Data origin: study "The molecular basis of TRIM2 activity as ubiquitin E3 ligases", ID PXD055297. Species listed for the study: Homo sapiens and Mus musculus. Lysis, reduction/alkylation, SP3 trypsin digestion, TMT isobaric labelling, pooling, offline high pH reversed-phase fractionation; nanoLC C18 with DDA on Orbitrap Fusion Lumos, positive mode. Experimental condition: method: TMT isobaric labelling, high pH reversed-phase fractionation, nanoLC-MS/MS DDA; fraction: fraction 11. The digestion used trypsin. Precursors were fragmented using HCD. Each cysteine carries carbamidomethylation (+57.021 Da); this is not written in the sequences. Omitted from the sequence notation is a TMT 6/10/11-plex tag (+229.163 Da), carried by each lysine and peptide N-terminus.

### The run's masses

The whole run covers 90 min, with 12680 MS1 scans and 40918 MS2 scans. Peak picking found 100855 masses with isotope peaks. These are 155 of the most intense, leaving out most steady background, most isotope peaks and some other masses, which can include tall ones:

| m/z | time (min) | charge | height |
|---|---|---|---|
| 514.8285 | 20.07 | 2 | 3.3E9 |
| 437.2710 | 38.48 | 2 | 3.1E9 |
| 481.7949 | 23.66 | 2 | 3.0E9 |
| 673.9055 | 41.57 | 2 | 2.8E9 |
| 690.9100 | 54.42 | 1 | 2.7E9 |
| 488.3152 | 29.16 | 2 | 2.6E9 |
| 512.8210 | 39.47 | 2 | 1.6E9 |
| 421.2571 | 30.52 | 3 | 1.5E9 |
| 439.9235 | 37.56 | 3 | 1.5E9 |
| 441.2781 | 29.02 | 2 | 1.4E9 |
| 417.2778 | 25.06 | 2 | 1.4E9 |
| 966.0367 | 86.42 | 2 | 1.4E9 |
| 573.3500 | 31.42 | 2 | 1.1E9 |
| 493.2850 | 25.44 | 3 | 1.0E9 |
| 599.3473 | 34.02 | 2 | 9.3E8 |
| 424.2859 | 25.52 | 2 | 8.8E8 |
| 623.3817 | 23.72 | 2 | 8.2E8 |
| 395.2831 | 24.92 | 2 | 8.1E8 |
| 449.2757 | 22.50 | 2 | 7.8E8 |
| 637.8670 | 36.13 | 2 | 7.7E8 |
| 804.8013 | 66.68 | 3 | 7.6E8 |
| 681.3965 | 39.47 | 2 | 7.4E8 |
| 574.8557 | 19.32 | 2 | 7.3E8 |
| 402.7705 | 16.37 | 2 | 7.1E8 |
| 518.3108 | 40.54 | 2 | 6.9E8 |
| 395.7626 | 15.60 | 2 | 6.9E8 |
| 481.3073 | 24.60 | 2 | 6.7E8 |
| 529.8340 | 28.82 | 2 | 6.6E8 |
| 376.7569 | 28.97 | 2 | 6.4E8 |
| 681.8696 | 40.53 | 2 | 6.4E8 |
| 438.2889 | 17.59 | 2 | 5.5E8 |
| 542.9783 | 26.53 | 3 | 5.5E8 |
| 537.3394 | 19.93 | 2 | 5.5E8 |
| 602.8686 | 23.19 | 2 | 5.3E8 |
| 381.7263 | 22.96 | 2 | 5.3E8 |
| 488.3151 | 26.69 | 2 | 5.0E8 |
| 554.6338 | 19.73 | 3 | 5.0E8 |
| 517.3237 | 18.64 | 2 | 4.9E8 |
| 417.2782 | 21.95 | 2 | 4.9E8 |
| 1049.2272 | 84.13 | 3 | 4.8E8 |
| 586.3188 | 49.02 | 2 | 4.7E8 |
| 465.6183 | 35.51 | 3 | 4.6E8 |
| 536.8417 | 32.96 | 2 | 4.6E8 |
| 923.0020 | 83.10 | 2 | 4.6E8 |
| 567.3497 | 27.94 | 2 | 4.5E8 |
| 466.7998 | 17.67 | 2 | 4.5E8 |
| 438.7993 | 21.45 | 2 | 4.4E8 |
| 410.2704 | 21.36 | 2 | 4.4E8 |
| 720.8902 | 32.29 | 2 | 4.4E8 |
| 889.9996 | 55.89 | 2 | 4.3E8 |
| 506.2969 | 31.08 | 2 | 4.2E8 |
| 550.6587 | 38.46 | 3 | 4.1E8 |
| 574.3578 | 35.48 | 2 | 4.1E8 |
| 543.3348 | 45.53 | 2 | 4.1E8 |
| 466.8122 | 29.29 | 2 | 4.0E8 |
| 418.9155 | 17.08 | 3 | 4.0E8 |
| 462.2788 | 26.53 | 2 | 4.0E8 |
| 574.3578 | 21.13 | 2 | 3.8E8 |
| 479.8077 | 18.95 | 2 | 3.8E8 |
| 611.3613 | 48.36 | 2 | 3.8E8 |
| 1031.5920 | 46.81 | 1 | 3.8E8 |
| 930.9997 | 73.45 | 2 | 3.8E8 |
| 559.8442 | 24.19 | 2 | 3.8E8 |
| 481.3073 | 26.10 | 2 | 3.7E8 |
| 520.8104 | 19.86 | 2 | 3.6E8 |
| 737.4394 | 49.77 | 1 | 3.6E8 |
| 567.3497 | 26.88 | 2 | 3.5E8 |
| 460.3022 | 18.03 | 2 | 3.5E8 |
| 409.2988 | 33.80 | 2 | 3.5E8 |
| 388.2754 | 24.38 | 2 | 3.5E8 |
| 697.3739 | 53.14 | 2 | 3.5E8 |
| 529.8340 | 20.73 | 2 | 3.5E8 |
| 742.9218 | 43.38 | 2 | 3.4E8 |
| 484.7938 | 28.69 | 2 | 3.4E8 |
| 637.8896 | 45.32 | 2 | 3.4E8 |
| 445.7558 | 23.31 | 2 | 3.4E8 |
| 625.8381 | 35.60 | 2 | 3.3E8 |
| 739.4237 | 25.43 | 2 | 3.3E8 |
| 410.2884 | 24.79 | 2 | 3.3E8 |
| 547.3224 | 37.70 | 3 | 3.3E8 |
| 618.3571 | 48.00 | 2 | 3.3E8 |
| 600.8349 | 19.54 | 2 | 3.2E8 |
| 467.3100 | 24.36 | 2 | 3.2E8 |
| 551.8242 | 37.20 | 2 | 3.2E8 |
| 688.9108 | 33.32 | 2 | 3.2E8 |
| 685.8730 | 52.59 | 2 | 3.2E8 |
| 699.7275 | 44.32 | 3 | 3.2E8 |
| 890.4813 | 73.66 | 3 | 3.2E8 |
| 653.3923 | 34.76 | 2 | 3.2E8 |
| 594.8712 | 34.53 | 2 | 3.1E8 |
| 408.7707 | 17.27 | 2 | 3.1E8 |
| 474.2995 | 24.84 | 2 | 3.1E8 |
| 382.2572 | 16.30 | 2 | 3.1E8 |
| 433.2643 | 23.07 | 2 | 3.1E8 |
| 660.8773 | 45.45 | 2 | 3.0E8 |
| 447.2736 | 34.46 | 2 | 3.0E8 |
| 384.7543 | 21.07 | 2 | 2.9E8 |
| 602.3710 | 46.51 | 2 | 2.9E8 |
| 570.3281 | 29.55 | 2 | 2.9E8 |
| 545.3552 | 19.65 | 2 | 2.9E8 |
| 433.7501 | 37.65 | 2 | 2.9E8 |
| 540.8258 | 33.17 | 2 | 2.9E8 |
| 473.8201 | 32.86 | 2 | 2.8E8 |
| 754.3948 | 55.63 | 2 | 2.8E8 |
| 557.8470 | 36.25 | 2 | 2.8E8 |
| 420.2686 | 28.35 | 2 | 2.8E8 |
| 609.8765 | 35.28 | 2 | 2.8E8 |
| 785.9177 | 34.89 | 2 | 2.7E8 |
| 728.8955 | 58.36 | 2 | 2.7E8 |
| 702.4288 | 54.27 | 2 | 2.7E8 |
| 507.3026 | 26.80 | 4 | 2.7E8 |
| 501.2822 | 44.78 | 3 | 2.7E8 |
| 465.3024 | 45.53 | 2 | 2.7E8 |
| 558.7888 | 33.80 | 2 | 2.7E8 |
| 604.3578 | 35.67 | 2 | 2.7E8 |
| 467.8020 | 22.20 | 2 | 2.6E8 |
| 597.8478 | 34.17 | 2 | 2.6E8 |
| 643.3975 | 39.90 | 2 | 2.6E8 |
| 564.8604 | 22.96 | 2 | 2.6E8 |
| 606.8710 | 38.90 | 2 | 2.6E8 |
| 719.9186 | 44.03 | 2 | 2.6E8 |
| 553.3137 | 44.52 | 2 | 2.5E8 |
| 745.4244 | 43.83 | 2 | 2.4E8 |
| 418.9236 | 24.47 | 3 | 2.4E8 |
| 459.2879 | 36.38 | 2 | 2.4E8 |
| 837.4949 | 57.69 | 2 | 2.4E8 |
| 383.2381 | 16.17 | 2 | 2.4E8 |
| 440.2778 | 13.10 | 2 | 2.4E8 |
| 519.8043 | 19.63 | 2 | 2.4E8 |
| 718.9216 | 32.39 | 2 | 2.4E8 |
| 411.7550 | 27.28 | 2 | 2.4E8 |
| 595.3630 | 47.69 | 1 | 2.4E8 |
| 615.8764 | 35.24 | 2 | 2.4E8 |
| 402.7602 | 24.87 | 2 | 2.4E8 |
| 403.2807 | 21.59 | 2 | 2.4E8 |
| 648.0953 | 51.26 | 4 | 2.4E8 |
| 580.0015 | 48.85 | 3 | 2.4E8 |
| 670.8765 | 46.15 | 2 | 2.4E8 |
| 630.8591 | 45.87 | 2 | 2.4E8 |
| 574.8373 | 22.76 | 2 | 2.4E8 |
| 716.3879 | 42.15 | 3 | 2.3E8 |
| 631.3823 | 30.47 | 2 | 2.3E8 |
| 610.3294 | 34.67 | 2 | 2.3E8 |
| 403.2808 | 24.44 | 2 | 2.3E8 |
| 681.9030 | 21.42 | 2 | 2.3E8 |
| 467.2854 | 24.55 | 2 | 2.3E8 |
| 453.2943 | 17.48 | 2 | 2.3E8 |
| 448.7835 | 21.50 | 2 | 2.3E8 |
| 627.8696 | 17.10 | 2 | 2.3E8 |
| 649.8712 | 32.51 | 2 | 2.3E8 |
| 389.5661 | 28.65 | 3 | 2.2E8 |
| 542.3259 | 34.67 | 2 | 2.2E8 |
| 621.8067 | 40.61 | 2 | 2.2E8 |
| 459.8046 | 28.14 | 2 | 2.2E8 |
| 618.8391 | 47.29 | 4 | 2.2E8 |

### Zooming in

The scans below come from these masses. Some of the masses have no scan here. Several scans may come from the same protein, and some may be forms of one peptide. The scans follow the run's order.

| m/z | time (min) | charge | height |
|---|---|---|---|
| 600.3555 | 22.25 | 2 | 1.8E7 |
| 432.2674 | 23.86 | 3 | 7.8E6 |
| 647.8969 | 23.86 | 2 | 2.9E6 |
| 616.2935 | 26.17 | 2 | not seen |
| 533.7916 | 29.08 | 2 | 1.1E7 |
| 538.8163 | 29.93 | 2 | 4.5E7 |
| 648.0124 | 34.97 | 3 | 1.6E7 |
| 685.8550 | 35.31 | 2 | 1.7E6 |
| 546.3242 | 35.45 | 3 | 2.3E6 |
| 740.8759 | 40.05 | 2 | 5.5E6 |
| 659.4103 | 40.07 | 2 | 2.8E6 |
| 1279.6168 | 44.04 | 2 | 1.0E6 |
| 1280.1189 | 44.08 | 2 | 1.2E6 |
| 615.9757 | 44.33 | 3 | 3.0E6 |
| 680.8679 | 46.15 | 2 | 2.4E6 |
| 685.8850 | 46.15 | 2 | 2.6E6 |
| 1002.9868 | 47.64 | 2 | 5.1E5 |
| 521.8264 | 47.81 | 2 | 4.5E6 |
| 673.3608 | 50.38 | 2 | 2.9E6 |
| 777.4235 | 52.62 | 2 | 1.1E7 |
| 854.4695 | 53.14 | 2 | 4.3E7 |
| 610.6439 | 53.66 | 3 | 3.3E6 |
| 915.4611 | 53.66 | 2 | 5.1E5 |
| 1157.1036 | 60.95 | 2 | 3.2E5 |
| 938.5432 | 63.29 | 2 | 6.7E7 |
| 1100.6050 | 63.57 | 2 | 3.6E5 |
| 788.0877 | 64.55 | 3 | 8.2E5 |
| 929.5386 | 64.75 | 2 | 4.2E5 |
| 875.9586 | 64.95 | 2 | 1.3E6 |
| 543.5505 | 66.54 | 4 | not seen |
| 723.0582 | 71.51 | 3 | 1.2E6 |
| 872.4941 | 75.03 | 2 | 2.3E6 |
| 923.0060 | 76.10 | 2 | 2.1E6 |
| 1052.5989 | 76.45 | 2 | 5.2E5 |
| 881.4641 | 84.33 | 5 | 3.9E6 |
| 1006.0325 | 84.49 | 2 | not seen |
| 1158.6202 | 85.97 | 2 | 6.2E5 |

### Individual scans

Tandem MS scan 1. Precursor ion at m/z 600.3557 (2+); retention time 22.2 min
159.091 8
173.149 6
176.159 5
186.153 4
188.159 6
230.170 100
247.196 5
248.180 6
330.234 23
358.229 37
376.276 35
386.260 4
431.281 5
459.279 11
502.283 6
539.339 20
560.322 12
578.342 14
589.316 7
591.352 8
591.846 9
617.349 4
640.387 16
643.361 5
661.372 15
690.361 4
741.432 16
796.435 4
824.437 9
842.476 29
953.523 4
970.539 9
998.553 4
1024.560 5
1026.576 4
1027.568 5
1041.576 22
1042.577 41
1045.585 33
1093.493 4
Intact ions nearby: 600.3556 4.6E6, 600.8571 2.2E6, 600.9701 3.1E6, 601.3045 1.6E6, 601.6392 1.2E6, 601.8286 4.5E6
Rank 1: GTATTYK
Reliability: toss-up
Protein: Isoform 3 of Aggrecan core protein (ACAN, P16112-3, Homo sapiens), if the peptide is right
Marked peaks: 230.170 whole tag, 376.276 y1, 431.281 a3, 459.279 b3, 539.339 y2, 560.322 b4, 591.352 parent-H2O++, 591.846 parent-NH3++, 640.387 y3, 643.361 b5-H2O, 661.372 b5, 741.432 y4, 796.435 a6, 824.437 b6

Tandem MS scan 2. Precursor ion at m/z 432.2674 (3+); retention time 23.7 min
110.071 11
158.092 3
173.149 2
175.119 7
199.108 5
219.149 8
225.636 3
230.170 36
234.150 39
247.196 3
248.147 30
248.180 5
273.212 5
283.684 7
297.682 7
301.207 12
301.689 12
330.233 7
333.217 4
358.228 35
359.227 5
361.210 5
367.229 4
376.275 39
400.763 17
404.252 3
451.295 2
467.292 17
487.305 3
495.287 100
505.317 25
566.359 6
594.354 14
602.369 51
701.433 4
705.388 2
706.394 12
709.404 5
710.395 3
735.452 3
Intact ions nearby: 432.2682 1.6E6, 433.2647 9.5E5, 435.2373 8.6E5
Rank 1: QHVVPEK
Reliability: near certain
Protein: Plexin-B1 (Plxnb1, Q8CJH3)
Marked peaks: 110.071 imm(H), 230.170 whole tag, 248.147 b2++, 297.682 b3++, 301.689 y3++, 330.233 a1, 358.228 b1, 376.275 y1, 467.292 a2, 487.305 y2-H2O, 495.287 b2, 505.317 y2, 566.359 a3, 594.354 b3, 602.369 y3, 701.433 y4

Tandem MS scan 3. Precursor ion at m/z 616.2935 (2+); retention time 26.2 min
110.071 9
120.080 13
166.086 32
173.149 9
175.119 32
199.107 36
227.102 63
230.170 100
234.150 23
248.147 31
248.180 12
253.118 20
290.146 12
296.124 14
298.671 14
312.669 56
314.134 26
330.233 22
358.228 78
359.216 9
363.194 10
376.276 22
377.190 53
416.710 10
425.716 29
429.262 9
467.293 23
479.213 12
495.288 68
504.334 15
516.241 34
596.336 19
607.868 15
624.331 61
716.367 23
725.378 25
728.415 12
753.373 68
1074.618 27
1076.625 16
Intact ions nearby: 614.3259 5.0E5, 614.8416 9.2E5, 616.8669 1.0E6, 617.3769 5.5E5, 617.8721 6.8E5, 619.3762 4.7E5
Rank 1: QHEEPESF
Reliability: near certain
Protein: Protein SET (Set, Q9EQU5) (or a close relative)
Marked peaks: 110.071 imm(H), 120.080 imm(F), 166.086 y1, 199.107 EP-CO internal, 227.102 EP internal, 230.170 whole tag, 253.118 y2, 296.124 PES-H2O internal, 314.134 PES internal, 330.233 a1, 358.228 b1, 377.190 b4++, 416.710 b5-H2O++, 425.716 b5++, 467.293 a2, 479.213 y4, 495.288 b2, 596.336 a3, 624.331 b3, 725.378 a4, 753.373 b4

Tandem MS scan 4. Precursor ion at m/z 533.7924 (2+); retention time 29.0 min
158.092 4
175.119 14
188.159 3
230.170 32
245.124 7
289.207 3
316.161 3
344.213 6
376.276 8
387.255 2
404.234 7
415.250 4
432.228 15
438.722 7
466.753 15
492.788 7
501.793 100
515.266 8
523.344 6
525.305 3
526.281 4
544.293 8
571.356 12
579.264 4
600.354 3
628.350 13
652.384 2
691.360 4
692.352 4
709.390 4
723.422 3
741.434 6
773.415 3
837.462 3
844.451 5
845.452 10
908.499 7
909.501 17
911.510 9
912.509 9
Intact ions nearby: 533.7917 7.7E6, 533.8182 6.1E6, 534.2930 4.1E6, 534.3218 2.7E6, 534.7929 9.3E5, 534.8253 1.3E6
Rank 1: SDM(ox)LLSR
Reliability: near certain
Protein: Protein NipSnap homolog 2 (Nipsnap2, O55126)
Marked peaks: 158.092 y1-NH3, 175.119 y1, 230.170 whole tag, 245.124 y2-NH3, 289.207 a1, 404.234 a2, 432.228 b2, 501.793 parent-CH4SO++, 515.266 b3-CH4SO, 571.356 y5-CH4SO, 579.264 b3, 628.350 b4-CH4SO, 692.352 b4, 741.434 b5-CH4SO

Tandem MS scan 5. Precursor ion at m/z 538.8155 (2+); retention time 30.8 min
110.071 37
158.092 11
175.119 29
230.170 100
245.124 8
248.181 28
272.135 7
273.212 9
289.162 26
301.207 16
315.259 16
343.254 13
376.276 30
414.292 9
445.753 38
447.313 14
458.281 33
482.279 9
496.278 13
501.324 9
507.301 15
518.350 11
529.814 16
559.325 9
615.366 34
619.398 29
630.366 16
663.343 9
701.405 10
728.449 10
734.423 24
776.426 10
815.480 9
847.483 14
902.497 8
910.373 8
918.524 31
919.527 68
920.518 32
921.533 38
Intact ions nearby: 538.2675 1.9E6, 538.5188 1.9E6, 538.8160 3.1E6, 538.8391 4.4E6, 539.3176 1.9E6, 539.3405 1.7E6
Rank 1: ALSNLSSR
Reliability: near certain
Protein: Phosphatidate cytidylyltransferase 2 (Cds2, Q99L43)
Marked peaks: 158.092 y1-NH3, 175.119 y1, 230.170 whole tag, 245.124 y2-NH3, 273.212 a1, 301.207 b1, 414.292 b2, 501.324 b3, 529.814 parent-H2O++, 615.366 b4, 663.343 y6, 728.449 b5, 776.426 y7, 815.480 b6

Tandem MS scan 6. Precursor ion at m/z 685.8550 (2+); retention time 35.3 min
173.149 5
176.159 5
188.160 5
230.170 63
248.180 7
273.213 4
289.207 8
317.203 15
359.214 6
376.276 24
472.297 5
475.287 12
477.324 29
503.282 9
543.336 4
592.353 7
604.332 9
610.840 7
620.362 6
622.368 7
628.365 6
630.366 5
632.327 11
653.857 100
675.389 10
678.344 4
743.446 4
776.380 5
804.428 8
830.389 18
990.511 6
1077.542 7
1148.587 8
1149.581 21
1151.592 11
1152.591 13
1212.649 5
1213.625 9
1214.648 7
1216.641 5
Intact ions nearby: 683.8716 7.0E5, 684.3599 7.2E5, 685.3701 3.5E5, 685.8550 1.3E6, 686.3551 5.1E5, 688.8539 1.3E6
Rank 1: SWEM(ox)DTK
Reliability: near certain
Protein: Peptidyl-prolyl cis-trans isomerase FKBP5 (Fkbp5, Q64378)
Marked peaks: 230.170 whole tag, 289.207 a1, 317.203 b1, 376.276 y1, 475.287 a2, 477.324 y2, 503.282 b2, 592.353 y3, 604.332 a3, 632.327 b3, 653.857 parent-CH4SO++, 675.389 y4-CH4SO, 804.428 y5-CH4SO, 830.389 b5-CH4SO, 990.511 y6-CH4SO

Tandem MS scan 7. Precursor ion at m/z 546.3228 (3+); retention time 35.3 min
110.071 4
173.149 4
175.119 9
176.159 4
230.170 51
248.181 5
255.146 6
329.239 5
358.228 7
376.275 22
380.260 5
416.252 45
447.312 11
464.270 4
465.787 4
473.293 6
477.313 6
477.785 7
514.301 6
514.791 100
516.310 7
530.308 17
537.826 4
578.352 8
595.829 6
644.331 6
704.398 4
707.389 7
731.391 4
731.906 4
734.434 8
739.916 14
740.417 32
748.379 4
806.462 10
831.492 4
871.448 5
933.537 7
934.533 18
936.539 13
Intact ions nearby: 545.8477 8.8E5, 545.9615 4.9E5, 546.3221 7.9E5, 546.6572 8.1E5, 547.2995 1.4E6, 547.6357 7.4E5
Rank 1: KEDVEMAK
Reliability: near certain
Protein: RNA-binding protein MEX3D (Mex3d, Q3UE17)
Marked peaks: 230.170 whole tag, 376.275 y1, 416.252 b3++, 447.312 y2, 465.787 b4++, 530.308 b5++, 578.352 y3, 595.829 b6++, 707.389 y4, 806.462 y5, 831.492 b3

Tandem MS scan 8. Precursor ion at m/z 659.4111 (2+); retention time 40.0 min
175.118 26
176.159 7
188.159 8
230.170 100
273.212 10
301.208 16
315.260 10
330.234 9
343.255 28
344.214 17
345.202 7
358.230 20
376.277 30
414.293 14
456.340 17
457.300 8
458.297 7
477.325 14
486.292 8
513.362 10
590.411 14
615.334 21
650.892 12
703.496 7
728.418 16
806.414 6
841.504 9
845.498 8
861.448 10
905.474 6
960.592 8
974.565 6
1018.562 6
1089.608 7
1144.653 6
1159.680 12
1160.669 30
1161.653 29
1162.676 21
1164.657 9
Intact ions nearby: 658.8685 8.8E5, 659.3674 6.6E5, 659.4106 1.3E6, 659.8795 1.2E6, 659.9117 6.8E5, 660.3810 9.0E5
Rank 1: QQEILTK
Reliability: very likely
Other possibilities: QQELLTK, long shot
Protein: Regulating synaptic membrane exocytosis protein 2 (Rims2, Q9EQZ7) (or a close relative)
Marked peaks, taking the likeliest candidate: 230.170 whole tag, 330.234 a1, 358.230 b1, 376.277 y1, 458.297 a2, 477.325 y2, 486.292 b2, 590.411 y3, 615.334 b3, 703.496 y4, 728.418 b4, 841.504 b5, 960.592 y6
Further peaks fit a co-eluting peptide: AIVSSGTLADR [z=2] - 175.118 y1, 414.293 b2, 513.362 b3, 845.498 b7, 905.474 y9, 1018.562 y10, 1144.653 b10

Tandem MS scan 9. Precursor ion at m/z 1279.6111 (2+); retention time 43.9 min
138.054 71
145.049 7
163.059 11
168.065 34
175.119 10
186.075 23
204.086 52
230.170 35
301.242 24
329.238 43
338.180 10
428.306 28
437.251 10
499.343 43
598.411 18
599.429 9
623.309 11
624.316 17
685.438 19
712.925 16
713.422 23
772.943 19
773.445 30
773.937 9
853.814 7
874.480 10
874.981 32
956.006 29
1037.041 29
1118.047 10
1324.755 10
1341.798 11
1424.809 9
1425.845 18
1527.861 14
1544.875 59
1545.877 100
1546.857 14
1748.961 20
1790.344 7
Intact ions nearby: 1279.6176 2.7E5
Rank 1: VVAVSPAN(HexNAc2Hex5)ISR
Reliability: very likely
Protein: Plexin-B1 (Plxnb1, Q8CJH3)
Marked peaks: 138.054 oxonium HexNAc fragment, 168.065 oxonium HexNAc-2H2O, 175.119 y1, 186.075 oxonium HexNAc-H2O, 204.086 oxonium HexNAc, 230.170 whole tag, 301.242 a1, 329.238 b1, 428.306 b2, 499.343 b3, 598.411 b4, 685.438 b5, 772.943 Y1++, 773.445 Y1++ isotope, 874.480 Y2++, 1341.798 Y0, 1544.875 Y1, 1545.877 Y1 isotope

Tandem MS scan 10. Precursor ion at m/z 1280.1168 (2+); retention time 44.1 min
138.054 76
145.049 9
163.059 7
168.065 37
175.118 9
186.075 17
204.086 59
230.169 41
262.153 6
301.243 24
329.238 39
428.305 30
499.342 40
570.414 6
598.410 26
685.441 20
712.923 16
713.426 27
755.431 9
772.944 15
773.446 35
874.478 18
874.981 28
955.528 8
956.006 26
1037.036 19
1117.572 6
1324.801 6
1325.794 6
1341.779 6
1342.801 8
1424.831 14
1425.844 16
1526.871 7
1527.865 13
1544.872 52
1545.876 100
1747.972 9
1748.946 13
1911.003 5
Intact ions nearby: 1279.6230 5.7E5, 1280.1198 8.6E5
Rank 1: VVAVSPAN(HexNAc2Hex5)ISR selected as M+1
Reliability: very likely
Protein: Plexin-B1 (Plxnb1, Q8CJH3)
Marked peaks: 138.054 oxonium HexNAc fragment, 168.065 oxonium HexNAc-2H2O, 175.118 y1, 186.075 oxonium HexNAc-H2O, 204.086 oxonium HexNAc, 230.169 whole tag, 262.153 y2, 301.243 a1, 329.238 b1, 428.305 b2, 499.342 b3, 570.414 a4, 598.410 b4, 685.441 b5, 772.944 Y1++, 773.446 Y1++ isotope, 874.478 Y2++, 874.981 Y2++ isotope, 1544.872 Y1, 1545.876 Y1 isotope, 1747.972 Y2

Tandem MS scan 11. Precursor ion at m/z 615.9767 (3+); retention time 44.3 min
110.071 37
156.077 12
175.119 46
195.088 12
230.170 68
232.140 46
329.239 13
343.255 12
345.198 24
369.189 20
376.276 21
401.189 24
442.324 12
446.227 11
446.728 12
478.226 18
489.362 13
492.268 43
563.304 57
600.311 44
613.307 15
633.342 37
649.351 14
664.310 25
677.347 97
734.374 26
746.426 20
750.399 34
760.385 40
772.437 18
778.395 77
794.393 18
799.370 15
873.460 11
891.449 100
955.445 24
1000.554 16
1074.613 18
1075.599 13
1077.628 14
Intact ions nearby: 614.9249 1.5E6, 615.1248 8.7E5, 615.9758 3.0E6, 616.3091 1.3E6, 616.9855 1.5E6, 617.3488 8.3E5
Rank 1: DFANTIPGHGGIM(ox)DR
Reliability: near certain
Protein: Phosphatidate cytidylyltransferase 2 (Cds2, Q99L43) (or a close relative)
Marked peaks: 110.071 imm(H), 175.119 y1, 195.088 GH internal, 230.170 whole tag, 345.198 b1, 369.189 y7-CH4SO++, 401.189 y7++, 446.227 y9-CH4SO++, 446.728 y9-CH4SO++ isotope, 478.226 y9++, 492.268 b2, 563.304 b3, 600.311 y6-CH4SO, 649.351 a4, 664.310 y6, 677.347 b4, 750.399 a5, 760.385 b5-H2O, 778.395 b5, 794.393 y8-CH4SO, 891.449 y9-CH4SO, 955.445 y9

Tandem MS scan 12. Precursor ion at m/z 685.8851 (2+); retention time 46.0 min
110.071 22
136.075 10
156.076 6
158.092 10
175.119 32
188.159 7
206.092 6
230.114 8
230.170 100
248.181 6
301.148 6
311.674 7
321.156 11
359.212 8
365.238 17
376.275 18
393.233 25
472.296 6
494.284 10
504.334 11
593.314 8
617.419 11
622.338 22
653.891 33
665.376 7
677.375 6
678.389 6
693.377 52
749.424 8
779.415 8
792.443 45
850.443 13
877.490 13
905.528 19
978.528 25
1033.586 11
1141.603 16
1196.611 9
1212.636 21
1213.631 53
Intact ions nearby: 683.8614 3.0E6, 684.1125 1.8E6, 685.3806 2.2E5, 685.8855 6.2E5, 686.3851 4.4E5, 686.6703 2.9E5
Rank 1: YTQAVIQYR
Reliability: near certain
Protein: Peptidyl-prolyl cis-trans isomerase FKBP5 (Fkbp5, Q64378)
Marked peaks: 136.075 imm(Y), 158.092 y1-NH3, 175.119 y1, 230.114 TQ internal, 230.170 whole tag, 301.148 TQA internal, 321.156 y2-NH3, 365.238 a1, 393.233 b1, 494.284 b2, 622.338 b3, 665.376 a4, 677.375 parent-NH3++, 678.389 y5, 693.377 b4, 749.424 y6, 792.443 b5, 877.490 y7, 905.528 b6, 978.528 y8, 1033.586 b7

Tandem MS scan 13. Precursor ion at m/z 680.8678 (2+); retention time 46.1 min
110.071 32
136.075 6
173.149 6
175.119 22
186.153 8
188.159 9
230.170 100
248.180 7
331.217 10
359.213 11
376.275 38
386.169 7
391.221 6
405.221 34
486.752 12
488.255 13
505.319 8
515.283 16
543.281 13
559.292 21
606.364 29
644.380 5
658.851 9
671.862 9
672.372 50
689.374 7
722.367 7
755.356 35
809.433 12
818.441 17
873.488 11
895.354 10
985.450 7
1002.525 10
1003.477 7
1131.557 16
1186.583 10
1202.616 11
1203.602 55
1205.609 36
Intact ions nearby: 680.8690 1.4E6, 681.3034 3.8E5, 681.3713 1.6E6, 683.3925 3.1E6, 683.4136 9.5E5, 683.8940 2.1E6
Rank 1: EEALHYLTR
Reliability: very likely
Protein: Protein SET (Set, Q9EQU5)
Marked peaks: 110.071 imm(H), 136.075 imm(Y), 175.119 y1, 230.170 whole tag, 331.217 a1, 359.213 b1, 405.221 b5++, 486.752 b6++, 488.255 b2, 559.292 b3, 644.380 a4, 671.862 parent-H2O++, 672.372 b4, 689.374 y5, 809.433 b5, 873.488 y7, 1002.525 y8

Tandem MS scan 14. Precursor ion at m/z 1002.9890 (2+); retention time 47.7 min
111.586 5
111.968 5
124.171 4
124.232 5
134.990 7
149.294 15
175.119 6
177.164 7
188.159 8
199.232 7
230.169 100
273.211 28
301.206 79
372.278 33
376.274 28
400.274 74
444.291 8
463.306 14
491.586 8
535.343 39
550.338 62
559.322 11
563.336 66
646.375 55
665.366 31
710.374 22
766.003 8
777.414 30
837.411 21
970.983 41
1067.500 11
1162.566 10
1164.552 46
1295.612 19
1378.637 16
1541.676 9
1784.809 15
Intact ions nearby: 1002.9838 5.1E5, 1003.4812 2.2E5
Rank 1: AVYM(ox)MPTEGDDSSK
Reliability: near certain
Protein: Ubiquitin carboxyl-terminal hydrolase 7 (Usp7, Q6A4J8)
Marked peaks: 230.169 whole tag, 273.211 a1, 301.206 b1, 372.278 a2, 376.274 y1, 400.274 b2, 463.306 y2, 535.343 a3, 550.338 y3, 563.336 b3, 646.375 b4-CH4SO, 665.366 y4, 710.374 b4, 777.414 b5-CH4SO, 837.411 y6, 970.983 parent-CH4SO++, 1067.500 y8, 1164.552 y9, 1378.637 y11-CH4SO

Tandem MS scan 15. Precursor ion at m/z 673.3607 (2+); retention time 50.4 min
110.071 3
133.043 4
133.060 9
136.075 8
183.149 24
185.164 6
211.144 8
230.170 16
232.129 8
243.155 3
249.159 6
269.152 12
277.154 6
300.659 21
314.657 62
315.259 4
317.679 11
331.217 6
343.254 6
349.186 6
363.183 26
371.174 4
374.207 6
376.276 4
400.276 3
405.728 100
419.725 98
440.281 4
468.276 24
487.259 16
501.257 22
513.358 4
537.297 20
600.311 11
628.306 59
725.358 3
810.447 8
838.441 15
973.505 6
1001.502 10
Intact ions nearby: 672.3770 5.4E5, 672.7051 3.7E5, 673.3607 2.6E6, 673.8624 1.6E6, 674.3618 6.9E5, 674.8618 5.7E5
Rank 1: unknown

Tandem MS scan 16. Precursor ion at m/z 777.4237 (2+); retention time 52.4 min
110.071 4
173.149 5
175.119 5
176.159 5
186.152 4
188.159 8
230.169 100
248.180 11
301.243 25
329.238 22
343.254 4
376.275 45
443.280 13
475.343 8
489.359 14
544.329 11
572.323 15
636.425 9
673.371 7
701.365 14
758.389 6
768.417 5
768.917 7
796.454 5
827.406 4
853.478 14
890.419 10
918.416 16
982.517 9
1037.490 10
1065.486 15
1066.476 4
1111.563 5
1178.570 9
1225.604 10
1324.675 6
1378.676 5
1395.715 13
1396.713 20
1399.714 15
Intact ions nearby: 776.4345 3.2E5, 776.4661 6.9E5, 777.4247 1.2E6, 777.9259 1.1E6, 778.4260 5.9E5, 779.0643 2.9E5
Rank 1: VNEEGCFIK
Reliability: near certain
Protein: Tetraspanin-6 (Tspan6, O70401)
Marked peaks: 230.169 whole tag, 301.243 a1, 329.238 b1, 376.275 y1, 443.280 b2, 489.359 y2, 544.329 a3, 572.323 b3, 636.425 y3, 673.371 a4, 701.365 b4, 758.389 b5, 768.417 parent-H2O++, 768.917 parent-H2O++ isotope, 796.454 y4, 853.478 y5, 890.419 a6, 918.416 b6, 982.517 y6, 1037.490 a7, 1065.486 b7, 1111.563 y7, 1178.570 b8, 1225.604 y8

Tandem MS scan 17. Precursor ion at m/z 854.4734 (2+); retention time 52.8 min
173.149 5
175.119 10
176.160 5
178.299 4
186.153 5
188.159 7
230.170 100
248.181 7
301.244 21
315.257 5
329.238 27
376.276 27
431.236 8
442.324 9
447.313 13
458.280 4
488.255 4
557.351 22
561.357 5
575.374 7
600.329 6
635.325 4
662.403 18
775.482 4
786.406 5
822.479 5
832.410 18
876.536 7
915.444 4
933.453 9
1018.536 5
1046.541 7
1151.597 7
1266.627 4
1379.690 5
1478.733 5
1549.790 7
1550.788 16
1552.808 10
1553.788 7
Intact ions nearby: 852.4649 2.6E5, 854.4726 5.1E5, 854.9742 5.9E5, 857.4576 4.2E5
Rank 1: VLDCDTISQAK
Reliability: near certain
Protein: Plexin-B1 (Plxnb1, Q8CJH3)
Marked peaks: 230.170 whole tag, 301.244 a1, 329.238 b1, 376.276 y1, 442.324 b2, 447.313 y2, 557.351 b3, 575.374 y3, 662.403 y4, 775.482 y5, 832.410 b5, 876.536 y6, 915.444 b6-H2O, 933.453 b6, 1046.541 b7, 1151.597 y8, 1266.627 y9, 1379.690 y10

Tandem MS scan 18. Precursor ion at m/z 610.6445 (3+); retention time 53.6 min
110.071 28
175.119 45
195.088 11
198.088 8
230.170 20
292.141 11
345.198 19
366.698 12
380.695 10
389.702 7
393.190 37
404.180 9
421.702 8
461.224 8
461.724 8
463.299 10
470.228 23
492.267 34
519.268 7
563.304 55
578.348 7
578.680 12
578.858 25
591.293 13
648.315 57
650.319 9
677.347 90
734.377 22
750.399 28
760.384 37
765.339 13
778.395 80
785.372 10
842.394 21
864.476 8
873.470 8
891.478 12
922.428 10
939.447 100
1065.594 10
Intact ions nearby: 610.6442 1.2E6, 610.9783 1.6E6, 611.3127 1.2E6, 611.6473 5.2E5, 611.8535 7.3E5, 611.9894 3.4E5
Relative to scan 11, the neutral mass is about 16.00 Da lighter. Recurring here: that scan's b1, b2, b3, b4, b5 and y1. Shifted by that mass, divided by the ion's charge: that scan's y6 to 648.315, y7++ to 393.190, y9 to 939.447, y9++ to 470.228.
Rank 1: DFANTIPGHGGIMDR
Reliability: near certain
Protein: Phosphatidate cytidylyltransferase 2 (Cds2, Q99L43) (or a close relative)
Marked peaks: 110.071 imm(H), 175.119 y1, 195.088 GH internal, 230.170 whole tag, 292.141 PGH internal, 345.198 b1, 393.190 y7++, 421.702 y8++, 461.224 y9-H2O++, 461.724 y9-H2O++ isotope, 470.228 y9++, 492.267 b2, 519.268 PGHGGI internal, 563.304 b3, 591.293 y5, 648.315 y6, 677.347 b4, 750.399 a5, 760.384 b5-H2O, 778.395 b5, 785.372 y7, 842.394 y8, 873.470 b6-H2O, 891.478 b6, 922.428 y9-NH3, 939.447 y9

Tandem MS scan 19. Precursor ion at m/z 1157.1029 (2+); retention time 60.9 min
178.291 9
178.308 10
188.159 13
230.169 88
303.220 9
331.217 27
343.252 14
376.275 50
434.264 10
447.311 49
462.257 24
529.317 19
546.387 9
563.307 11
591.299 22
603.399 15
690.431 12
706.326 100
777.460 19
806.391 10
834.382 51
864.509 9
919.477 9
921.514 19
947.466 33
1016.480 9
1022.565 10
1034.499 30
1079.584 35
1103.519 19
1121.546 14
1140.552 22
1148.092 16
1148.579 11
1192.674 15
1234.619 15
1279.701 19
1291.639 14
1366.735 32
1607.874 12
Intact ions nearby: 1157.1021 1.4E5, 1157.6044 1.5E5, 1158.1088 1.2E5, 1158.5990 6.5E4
Rank 1: TMEDQLSSLGTGSSSGVAK
Reliability: near certain
Protein: E2F-associated phosphoprotein (Eapp, Q5BU09)
Marked peaks: 230.169 whole tag, 303.220 a1, 331.217 b1, 376.275 y1, 434.264 a2, 447.311 y2, 462.257 b2, 546.387 y3, 563.307 a3, 591.299 b3, 603.399 y4, 690.431 y5, 706.326 b4, 777.460 y6, 806.391 a5, 834.382 b5, 919.477 a6, 921.514 y8, 947.466 b6, 1016.480 b7-H2O, 1022.565 y9, 1034.499 b7, 1079.584 y10, 1103.519 b8-H2O, 1148.092 parent-H2O++, 1148.579 parent-NH3++, 1192.674 y11, 1234.619 b9, 1279.701 y12, 1291.639 b10, 1366.735 y13, 1607.874 y15

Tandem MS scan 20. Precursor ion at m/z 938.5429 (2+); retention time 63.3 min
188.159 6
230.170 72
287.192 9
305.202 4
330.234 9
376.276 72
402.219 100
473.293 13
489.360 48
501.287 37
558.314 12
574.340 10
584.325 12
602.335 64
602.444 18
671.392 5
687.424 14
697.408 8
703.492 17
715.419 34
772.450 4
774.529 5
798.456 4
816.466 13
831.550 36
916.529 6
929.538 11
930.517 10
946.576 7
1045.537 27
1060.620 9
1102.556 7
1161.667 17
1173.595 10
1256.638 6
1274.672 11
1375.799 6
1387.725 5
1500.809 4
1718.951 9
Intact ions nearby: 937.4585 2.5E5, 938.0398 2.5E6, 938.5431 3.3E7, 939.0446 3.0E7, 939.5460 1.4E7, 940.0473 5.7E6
Rank 1: GDVTITNDGATILK
Reliability: near certain
Protein: T-complex protein 1 subunit alpha (Tcp1, P11983) (or a close relative)
Marked peaks: 230.170 whole tag, 287.192 b1, 376.276 y1, 402.219 b2, 473.293 a3, 489.360 y2, 501.287 b3, 574.340 a4, 584.325 b4-H2O, 602.335 b4, 602.444 y3, 687.424 a5, 697.408 b5-H2O, 703.492 y4, 715.419 b5, 774.529 y5, 798.456 b6-H2O, 816.466 b6, 831.550 y6, 929.538 parent-H2O++, 930.517 b7, 946.576 y7, 1045.537 b8, 1060.620 y8, 1102.556 b9, 1161.667 y9, 1173.595 b10, 1256.638 b11-H2O, 1375.799 y11, 1387.725 b12, 1500.809 b13

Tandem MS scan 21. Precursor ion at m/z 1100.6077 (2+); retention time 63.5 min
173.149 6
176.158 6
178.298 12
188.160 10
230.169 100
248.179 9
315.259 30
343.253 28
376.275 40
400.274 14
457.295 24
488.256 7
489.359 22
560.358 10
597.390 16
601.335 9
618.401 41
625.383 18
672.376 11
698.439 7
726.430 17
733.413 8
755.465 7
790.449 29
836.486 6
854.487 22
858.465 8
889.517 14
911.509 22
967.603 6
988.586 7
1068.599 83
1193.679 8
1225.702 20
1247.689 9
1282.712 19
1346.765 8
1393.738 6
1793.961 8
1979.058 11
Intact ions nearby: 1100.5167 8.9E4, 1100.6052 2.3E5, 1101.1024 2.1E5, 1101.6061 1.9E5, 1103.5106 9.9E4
Rank 1: IGGPATQGPGM(ox)VVGDELK
Reliability: toss-up
Other possibilities: IGGPATQGP(ox)GMVVGDELK, long shot
Protein: Protein transport protein Sec23A (Sec23a, Q01405)
Marked peaks, taking the likeliest candidate: 230.169 whole tag, 315.259 a1, 343.253 b1, 376.275 y1, 400.274 b2, 457.295 b3, 489.359 y2, 597.390 a5, 618.401 y3, 625.383 b5, 698.439 a6, 726.430 b6, 790.449 y5, 836.486 b7-H2O, 854.487 b7, 889.517 y6, 911.509 b8, 988.586 y7, 1068.599 parent-CH4SO++, 1225.702 y10-CH4SO, 1247.689 b12-CH4SO, 1282.712 y11-CH4SO, 1346.765 b13-CH4SO, 1393.738 b13-NH3, 1793.961 y17-CH4SO

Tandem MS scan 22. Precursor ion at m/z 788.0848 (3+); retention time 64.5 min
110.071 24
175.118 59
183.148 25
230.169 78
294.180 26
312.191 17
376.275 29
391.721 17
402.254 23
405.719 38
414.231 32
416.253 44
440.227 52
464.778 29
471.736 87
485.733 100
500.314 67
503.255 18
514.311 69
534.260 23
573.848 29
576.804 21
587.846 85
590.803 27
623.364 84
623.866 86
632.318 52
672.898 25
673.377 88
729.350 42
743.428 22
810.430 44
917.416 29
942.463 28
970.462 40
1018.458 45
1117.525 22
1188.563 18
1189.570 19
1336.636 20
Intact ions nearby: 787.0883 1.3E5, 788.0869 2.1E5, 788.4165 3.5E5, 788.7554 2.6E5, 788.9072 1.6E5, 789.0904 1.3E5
Rank 1: DKEPVFAVTGMPENVDR
Reliability: near certain
Protein: RNA-binding protein MEX3D (Mex3d, Q3UE17)
Marked peaks: 175.118 y1, 230.169 whole tag, 416.253 b3++, 464.778 b4++, 503.255 y4, 514.311 b5++, 587.846 b6++, 623.364 b7++, 623.866 b7++ isotope, 672.898 b8++, 729.350 y6, 917.416 y8, 1018.458 y9, 1117.525 y10, 1188.563 y11, 1189.570 y11 isotope

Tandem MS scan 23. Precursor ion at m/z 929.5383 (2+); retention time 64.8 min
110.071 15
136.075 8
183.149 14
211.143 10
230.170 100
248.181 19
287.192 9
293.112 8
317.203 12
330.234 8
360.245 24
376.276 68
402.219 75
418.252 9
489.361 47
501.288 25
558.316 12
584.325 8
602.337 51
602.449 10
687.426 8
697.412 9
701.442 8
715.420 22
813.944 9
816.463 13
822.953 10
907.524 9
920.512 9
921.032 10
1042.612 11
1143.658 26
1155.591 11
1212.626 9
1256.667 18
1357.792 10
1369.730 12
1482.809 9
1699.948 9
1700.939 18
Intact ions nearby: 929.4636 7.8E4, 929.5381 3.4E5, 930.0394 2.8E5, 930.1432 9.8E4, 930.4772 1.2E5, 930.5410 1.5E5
Against scan 20, the neutral mass is about 18.01 Da lighter. The peaks in common include scan 20's b2, b3, b4, b5, b6, y1, y2 and y3. Shifted by that mass: that scan's b10 to 1155.591, b12 to 1369.730, b13 to 1482.809, y8 to 1042.612, y9 to 1143.658.
Rank 1: GDVTITND(-h2o)GATILK
Reliability: likely
Protein: T-complex protein 1 subunit alpha (Tcp1, P11983) (or a close relative), if the peptide is right
Marked peaks: 230.170 whole tag, 287.192 b1, 376.276 y1, 402.219 b2, 489.361 y2, 501.288 b3, 584.325 b4-H2O, 602.337 b4, 602.449 y3, 687.426 a5, 697.412 b5-H2O, 715.420 b5, 816.463 b6, 921.032 parent-NH3++, 1042.612 y8, 1143.658 y9, 1155.591 b10, 1357.792 y11, 1369.730 b12, 1482.809 b13

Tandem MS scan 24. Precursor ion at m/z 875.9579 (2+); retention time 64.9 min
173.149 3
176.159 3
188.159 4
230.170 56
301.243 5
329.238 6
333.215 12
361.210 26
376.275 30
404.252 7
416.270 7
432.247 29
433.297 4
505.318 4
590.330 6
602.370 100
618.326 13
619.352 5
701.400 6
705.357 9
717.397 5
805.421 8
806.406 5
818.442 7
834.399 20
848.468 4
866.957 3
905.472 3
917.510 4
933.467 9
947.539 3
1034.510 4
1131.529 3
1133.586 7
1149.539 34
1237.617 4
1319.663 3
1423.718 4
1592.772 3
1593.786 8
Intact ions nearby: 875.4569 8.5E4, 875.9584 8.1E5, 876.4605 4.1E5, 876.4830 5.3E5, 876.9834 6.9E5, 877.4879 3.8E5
Rank 1: MAWSEVTDPEK
Reliability: near certain
Protein: Ubiquitin carboxyl-terminal hydrolase 7 (Usp7, Q6A4J8)
Marked peaks: 230.170 whole tag, 333.215 a1, 361.210 b1, 376.275 y1, 404.252 a2, 432.247 b2, 505.318 y2, 590.330 a3, 602.370 y3, 618.326 b3, 705.357 b4, 717.397 y4, 806.406 a5, 818.442 y5, 834.399 b5, 866.957 parent-H2O++, 905.472 a6, 917.510 y6, 933.467 b6, 1034.510 b7, 1131.529 b8-H2O, 1133.586 y8, 1149.539 b8, 1319.663 y9

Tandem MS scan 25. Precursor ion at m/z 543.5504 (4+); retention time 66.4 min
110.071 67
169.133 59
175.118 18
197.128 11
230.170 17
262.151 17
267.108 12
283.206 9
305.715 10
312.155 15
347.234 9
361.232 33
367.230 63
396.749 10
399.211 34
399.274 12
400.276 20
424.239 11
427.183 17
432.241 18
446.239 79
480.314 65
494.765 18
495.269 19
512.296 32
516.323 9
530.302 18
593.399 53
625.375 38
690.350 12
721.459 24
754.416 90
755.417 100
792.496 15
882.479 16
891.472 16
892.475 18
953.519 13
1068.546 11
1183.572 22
Rank 1: HLLQAPVDDAQEILHSR
Reliability: near certain
Protein: Protein transport protein Sec23A (Sec23a, Q01405)
Marked peaks: 110.071 imm(H), 169.133 PV-CO internal, 175.118 y1, 197.128 PV internal, 230.170 whole tag, 262.151 y2, 312.155 PVD internal, 361.232 b4++, 367.230 b1, 396.749 b5++, 399.211 y3, 427.183 PVDD internal, 480.314 b2, 495.269 y4-NH3, 512.296 y4, 593.399 b3, 625.375 y5, 690.350 y12++, 721.459 b4, 754.416 y6, 792.496 b5, 882.479 y7, 953.519 y8, 1068.546 y9, 1183.572 y10

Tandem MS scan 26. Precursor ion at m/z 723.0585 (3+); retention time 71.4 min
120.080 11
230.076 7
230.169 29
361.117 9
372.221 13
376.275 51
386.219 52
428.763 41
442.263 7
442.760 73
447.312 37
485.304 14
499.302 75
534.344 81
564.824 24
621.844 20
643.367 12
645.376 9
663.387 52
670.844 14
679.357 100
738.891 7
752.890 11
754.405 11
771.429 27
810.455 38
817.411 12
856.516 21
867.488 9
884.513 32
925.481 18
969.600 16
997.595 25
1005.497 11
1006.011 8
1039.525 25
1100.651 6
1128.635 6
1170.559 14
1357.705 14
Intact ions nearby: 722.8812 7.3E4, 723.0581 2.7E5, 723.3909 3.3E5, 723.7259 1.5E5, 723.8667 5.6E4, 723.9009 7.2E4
Rank 1: RGEAQLLMNDFESAK
Reliability: near certain
Protein: Peptidyl-prolyl cis-trans isomerase FKBP5 (Fkbp5, Q64378)
Marked peaks: 120.080 imm(F), 230.076 ND internal, 230.169 whole tag, 361.117 MND internal, 376.275 y1, 386.219 b5++, 442.760 b6++, 447.312 y2, 499.302 b7++, 534.344 y3, 564.824 b8++, 621.844 b9++, 643.367 b4, 645.376 y4-H2O, 663.387 y4, 670.844 b10-NH3++, 679.357 b10++, 752.890 b11++, 754.405 b5-NH3, 771.429 b5, 810.455 y5, 817.411 b12++, 856.516 a6, 867.488 b6-NH3, 884.513 b6, 925.481 y6, 969.600 a7, 997.595 b7, 1039.525 y7, 1128.635 b8, 1170.559 y8, 1357.705 b10

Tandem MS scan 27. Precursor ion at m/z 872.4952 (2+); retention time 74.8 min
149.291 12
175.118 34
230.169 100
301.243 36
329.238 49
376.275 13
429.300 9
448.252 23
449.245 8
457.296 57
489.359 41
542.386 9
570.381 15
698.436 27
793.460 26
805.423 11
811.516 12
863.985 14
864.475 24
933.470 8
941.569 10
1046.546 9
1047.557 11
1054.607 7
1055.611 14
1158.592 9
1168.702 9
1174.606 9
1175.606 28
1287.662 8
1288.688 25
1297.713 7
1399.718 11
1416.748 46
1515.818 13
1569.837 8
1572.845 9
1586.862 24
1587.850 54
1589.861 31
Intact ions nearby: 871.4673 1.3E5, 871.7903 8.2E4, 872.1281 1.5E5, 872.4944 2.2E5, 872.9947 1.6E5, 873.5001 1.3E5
Rank 1: VQIQLENLESSVR
Reliability: near certain
Protein: Plexin-B1 (Plxnb1, Q8CJH3)
Marked peaks: 175.118 y1, 230.169 whole tag, 301.243 a1, 329.238 b1, 429.300 a2, 448.252 y4, 457.296 b2, 542.386 a3, 570.381 b3, 698.436 b4, 811.516 b5, 863.985 parent-NH3++, 933.470 y8, 1046.546 y9, 1047.557 y9 isotope, 1054.607 b7, 1174.606 y10

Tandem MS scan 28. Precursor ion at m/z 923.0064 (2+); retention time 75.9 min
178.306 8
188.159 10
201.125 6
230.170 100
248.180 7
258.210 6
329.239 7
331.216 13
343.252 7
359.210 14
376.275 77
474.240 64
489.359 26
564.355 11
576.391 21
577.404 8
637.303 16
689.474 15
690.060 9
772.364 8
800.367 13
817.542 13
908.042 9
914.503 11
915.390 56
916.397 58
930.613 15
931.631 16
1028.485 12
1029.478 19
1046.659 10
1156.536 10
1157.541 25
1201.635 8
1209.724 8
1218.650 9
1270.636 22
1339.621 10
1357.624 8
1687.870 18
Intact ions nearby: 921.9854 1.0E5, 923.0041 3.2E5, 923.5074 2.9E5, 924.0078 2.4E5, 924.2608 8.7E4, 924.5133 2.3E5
Rank 1: EDYYDIQLSIK
Reliability: near certain
Protein: Ubiquitin carboxyl-terminal hydrolase 7 (Usp7, Q6A4J8)
Marked peaks: 201.125 LS internal, 230.170 whole tag, 331.216 a1, 359.210 b1, 376.275 y1, 474.240 b2, 489.359 y2, 576.391 y3, 637.303 b3, 689.474 y4, 800.367 b4, 817.542 y5, 915.390 b5, 916.397 b5 isotope, 930.613 y6, 1028.485 b6, 1156.536 b7, 1339.621 b9-NH3

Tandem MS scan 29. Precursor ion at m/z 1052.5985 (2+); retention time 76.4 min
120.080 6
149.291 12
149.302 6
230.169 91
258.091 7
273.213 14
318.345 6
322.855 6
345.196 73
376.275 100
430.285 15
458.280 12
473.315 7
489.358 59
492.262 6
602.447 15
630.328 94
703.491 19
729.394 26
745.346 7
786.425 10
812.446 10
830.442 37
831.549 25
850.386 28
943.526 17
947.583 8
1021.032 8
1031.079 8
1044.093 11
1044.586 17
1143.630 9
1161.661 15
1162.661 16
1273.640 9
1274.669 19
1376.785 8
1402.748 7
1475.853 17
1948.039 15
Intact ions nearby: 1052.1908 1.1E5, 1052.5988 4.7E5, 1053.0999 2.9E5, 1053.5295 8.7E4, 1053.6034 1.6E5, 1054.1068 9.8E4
Against scan 20, this peptide measures about 228.11 Da heavier. Shared peaks include that scan's y1, y2, y3, y4, y6 and y9. Moved by the same mass: that scan's b2 to 630.328 (b4 here), b3 to 729.394 (b5 here), b4 to 830.442 (b6 here), b5 to 943.526 (b7 here), b8 to 1273.640 (b10 here).
Rank 1: DIGDVTITNDGATILK
Reliability: near certain
Protein: T-complex protein 1 subunit alpha (Tcp1, P11983)
Marked peaks: 230.169 whole tag, 345.196 b1, 376.275 y1, 430.285 a2, 458.280 b2, 489.358 y2, 602.447 y3, 630.328 b4, 703.491 y4, 729.394 b5, 830.442 b6, 831.549 y6, 943.526 b7, 1044.093 parent-NH3++, 1044.586 parent-NH3++ isotope, 1161.661 y9, 1162.661 y9 isotope, 1273.640 b10

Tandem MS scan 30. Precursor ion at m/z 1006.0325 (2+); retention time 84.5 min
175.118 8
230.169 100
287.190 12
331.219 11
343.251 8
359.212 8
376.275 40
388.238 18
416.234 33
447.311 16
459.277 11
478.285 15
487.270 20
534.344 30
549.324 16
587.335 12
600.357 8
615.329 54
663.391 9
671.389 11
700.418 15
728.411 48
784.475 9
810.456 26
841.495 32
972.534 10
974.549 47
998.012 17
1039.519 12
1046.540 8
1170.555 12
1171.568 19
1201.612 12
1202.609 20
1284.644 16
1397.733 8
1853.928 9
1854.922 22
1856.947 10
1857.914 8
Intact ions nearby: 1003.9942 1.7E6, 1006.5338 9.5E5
Relative to scan 26, the neutral mass is about 156.10 Da lighter. The peaks in common include that scan's y1, y2, y3, y4, y5, y7 and y8. Moved by the same mass: scan 26's b4 to 487.270 (b3 here), b5 to 615.329 (b4 here), b6 to 728.411 (b5 here), b7 to 841.495 (b6 here), b8 to 972.534 (b7 here).
Rank 1: GEAQLLMNDFESAK
Reliability: near certain
Protein: Peptidyl-prolyl cis-trans isomerase FKBP5 (Fkbp5, Q64378)
Marked peaks: 230.169 whole tag, 287.190 b1, 376.275 y1, 388.238 a2, 416.234 b2, 447.311 y2, 459.277 a3, 487.270 b3, 534.344 y3, 587.335 a4, 615.329 b4, 663.391 y4, 700.418 a5, 728.411 b5, 810.456 y5, 841.495 b6, 972.534 b7, 1039.519 y7, 1170.555 y8, 1201.612 b9

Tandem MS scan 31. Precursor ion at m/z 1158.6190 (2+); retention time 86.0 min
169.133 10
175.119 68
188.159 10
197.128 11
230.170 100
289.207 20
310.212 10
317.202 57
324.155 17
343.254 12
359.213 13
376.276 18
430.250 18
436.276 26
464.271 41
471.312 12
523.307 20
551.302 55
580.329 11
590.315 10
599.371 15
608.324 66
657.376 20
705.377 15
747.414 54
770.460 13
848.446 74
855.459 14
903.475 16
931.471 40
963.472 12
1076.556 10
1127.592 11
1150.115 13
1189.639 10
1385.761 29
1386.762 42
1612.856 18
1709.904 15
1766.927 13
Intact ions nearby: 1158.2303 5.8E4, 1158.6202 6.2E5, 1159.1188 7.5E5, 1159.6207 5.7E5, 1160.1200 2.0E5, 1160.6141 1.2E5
Rank 1: SFSGPPEPVLLDSSSILADR
Reliability: near certain
Protein: Protein transport protein Sec23A (Sec23a, Q01405)
Marked peaks: 169.133 PV-CO internal, 175.119 y1, 197.128 PV internal, 230.170 whole tag, 289.207 a1, 310.212 PVL internal, 317.202 b1, 324.155 PPE internal, 436.276 a2, 464.271 b2, 523.307 a3, 551.302 b3, 580.329 a4, 590.315 b4-H2O, 608.324 b4, 705.377 b5, 848.446 y8, 903.475 a7, 931.471 b7, 963.472 y9, 1076.556 y10, 1127.592 b9, 1189.639 y11, 1385.761 y13, 1386.762 y13 isotope

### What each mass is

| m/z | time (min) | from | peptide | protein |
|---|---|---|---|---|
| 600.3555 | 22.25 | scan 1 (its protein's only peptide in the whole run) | GTATTYK (only a guess) | ACAN, if the peptide is right (rests on one peptide) |
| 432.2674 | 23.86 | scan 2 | QHVVPEK | Plxnb1 |
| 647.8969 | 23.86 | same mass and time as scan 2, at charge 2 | QHVVPEK | Plxnb1 |
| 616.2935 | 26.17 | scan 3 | QHEEPESF | Set (or a close relative) |
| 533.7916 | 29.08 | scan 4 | SDM(ox)LLSR | Nipsnap2 |
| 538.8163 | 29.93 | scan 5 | ALSNLSSR | Cds2 |
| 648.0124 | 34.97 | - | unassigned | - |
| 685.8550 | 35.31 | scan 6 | SWEM(ox)DTK | Fkbp5 |
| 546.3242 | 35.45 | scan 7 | KEDVEMAK | Mex3d |
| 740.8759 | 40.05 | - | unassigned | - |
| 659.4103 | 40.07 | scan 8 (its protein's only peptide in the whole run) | QQEILTK | Rims2 (or a close relative) (rests on one peptide) |
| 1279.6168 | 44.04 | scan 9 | VVAVSPAN(HexNAc2Hex5)ISR | Plxnb1 |
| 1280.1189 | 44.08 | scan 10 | VVAVSPAN(HexNAc2Hex5)ISR selected as M+1 | Plxnb1 |
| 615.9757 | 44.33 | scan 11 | DFANTIPGHGGIM(ox)DR | Cds2 (or a close relative) |
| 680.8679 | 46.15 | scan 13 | EEALHYLTR | Set |
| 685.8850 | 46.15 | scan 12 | YTQAVIQYR | Fkbp5 |
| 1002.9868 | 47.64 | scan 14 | AVYM(ox)MPTEGDDSSK | Usp7 |
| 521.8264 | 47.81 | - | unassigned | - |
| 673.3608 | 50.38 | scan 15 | unassigned | - |
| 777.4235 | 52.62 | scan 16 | VNEEGCFIK | Tspan6 |
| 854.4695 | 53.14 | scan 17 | VLDCDTISQAK | Plxnb1 |
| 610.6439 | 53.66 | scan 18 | DFANTIPGHGGIMDR | Cds2 (or a close relative) |
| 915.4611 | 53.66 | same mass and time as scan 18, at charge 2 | DFANTIPGHGGIMDR | Cds2 (or a close relative) |
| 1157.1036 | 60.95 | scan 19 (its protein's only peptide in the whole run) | TMEDQLSSLGTGSSSGVAK | Eapp (rests on one peptide) |
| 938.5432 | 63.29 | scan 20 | GDVTITNDGATILK | Tcp1 (or a close relative) |
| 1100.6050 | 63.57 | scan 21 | IGGPATQGPGM(ox)VVGDELK (site uncertain) | Sec23a |
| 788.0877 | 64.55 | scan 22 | DKEPVFAVTGMPENVDR | Mex3d |
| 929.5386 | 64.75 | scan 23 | GDVTITND(-h2o)GATILK (uncertain) | Tcp1 (or a close relative), if the peptide is right |
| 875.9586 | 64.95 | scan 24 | MAWSEVTDPEK | Usp7 |
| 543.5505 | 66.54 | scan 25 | HLLQAPVDDAQEILHSR | Sec23a |
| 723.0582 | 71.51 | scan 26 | RGEAQLLMNDFESAK | Fkbp5 |
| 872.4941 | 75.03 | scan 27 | VQIQLENLESSVR | Plxnb1 |
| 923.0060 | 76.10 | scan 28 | EDYYDIQLSIK | Usp7 |
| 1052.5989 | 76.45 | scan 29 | DIGDVTITNDGATILK | Tcp1 |
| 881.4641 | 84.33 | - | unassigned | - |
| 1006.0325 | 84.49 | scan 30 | GEAQLLMNDFESAK | Fkbp5 |
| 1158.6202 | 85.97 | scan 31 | SFSGPPEPVLLDSSSILADR | Sec23a |

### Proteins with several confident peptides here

- Scans 2, 9, 10, 17 and 27: 4 peptides of Plexin-B1 (Plxnb1, Q8CJH3). These scans cover residues 536-546, 1300-1306, 1509-1521 and 1755-1765 of its 2119 residues.
- Scans 3 and 13: 2 peptides of Protein SET (Set, Q9EQU5). These scans cover residues 113-121 and 194-201 of its 289 residues. 1 of the peptides could also come from a close relative.
- Scans 5, 11 and 18: 2 peptides of Phosphatidate cytidylyltransferase 2 (Cds2, Q99L43). These scans cover residues 57-64 and 367-381 of its 444 residues. 1 of the peptides could also come from a close relative.
- Scans 6, 12, 26 and 30: 4 peptides of Peptidyl-prolyl cis-trans isomerase FKBP5 (Fkbp5, Q64378). These scans cover residues 256-262, 284-292 and 357-371 of its 456 residues.
- Scans 7 and 22: 2 peptides of RNA-binding protein MEX3D (Mex3d, Q3UE17). These scans cover residues 211-218 and 293-309 of its 643 residues.
- Scans 14, 24 and 28: 3 peptides of Ubiquitin carboxyl-terminal hydrolase 7 (Usp7, Q6A4J8). These scans cover residues 172-182, 242-255 and 346-356 of its 1103 residues.
- Scans 20 and 29: 2 peptides of T-complex protein 1 subunit alpha (Tcp1, P11983). These scans cover residues 48-63 of its 556 residues. 1 of the peptides could also come from a close relative. Scan 23 may belong here too.
- Scans 21, 25 and 31: 3 peptides of Protein transport protein Sec23A (Sec23a, Q01405). These scans cover residues 290-307, 627-646 and 683-699 of its 765 residues.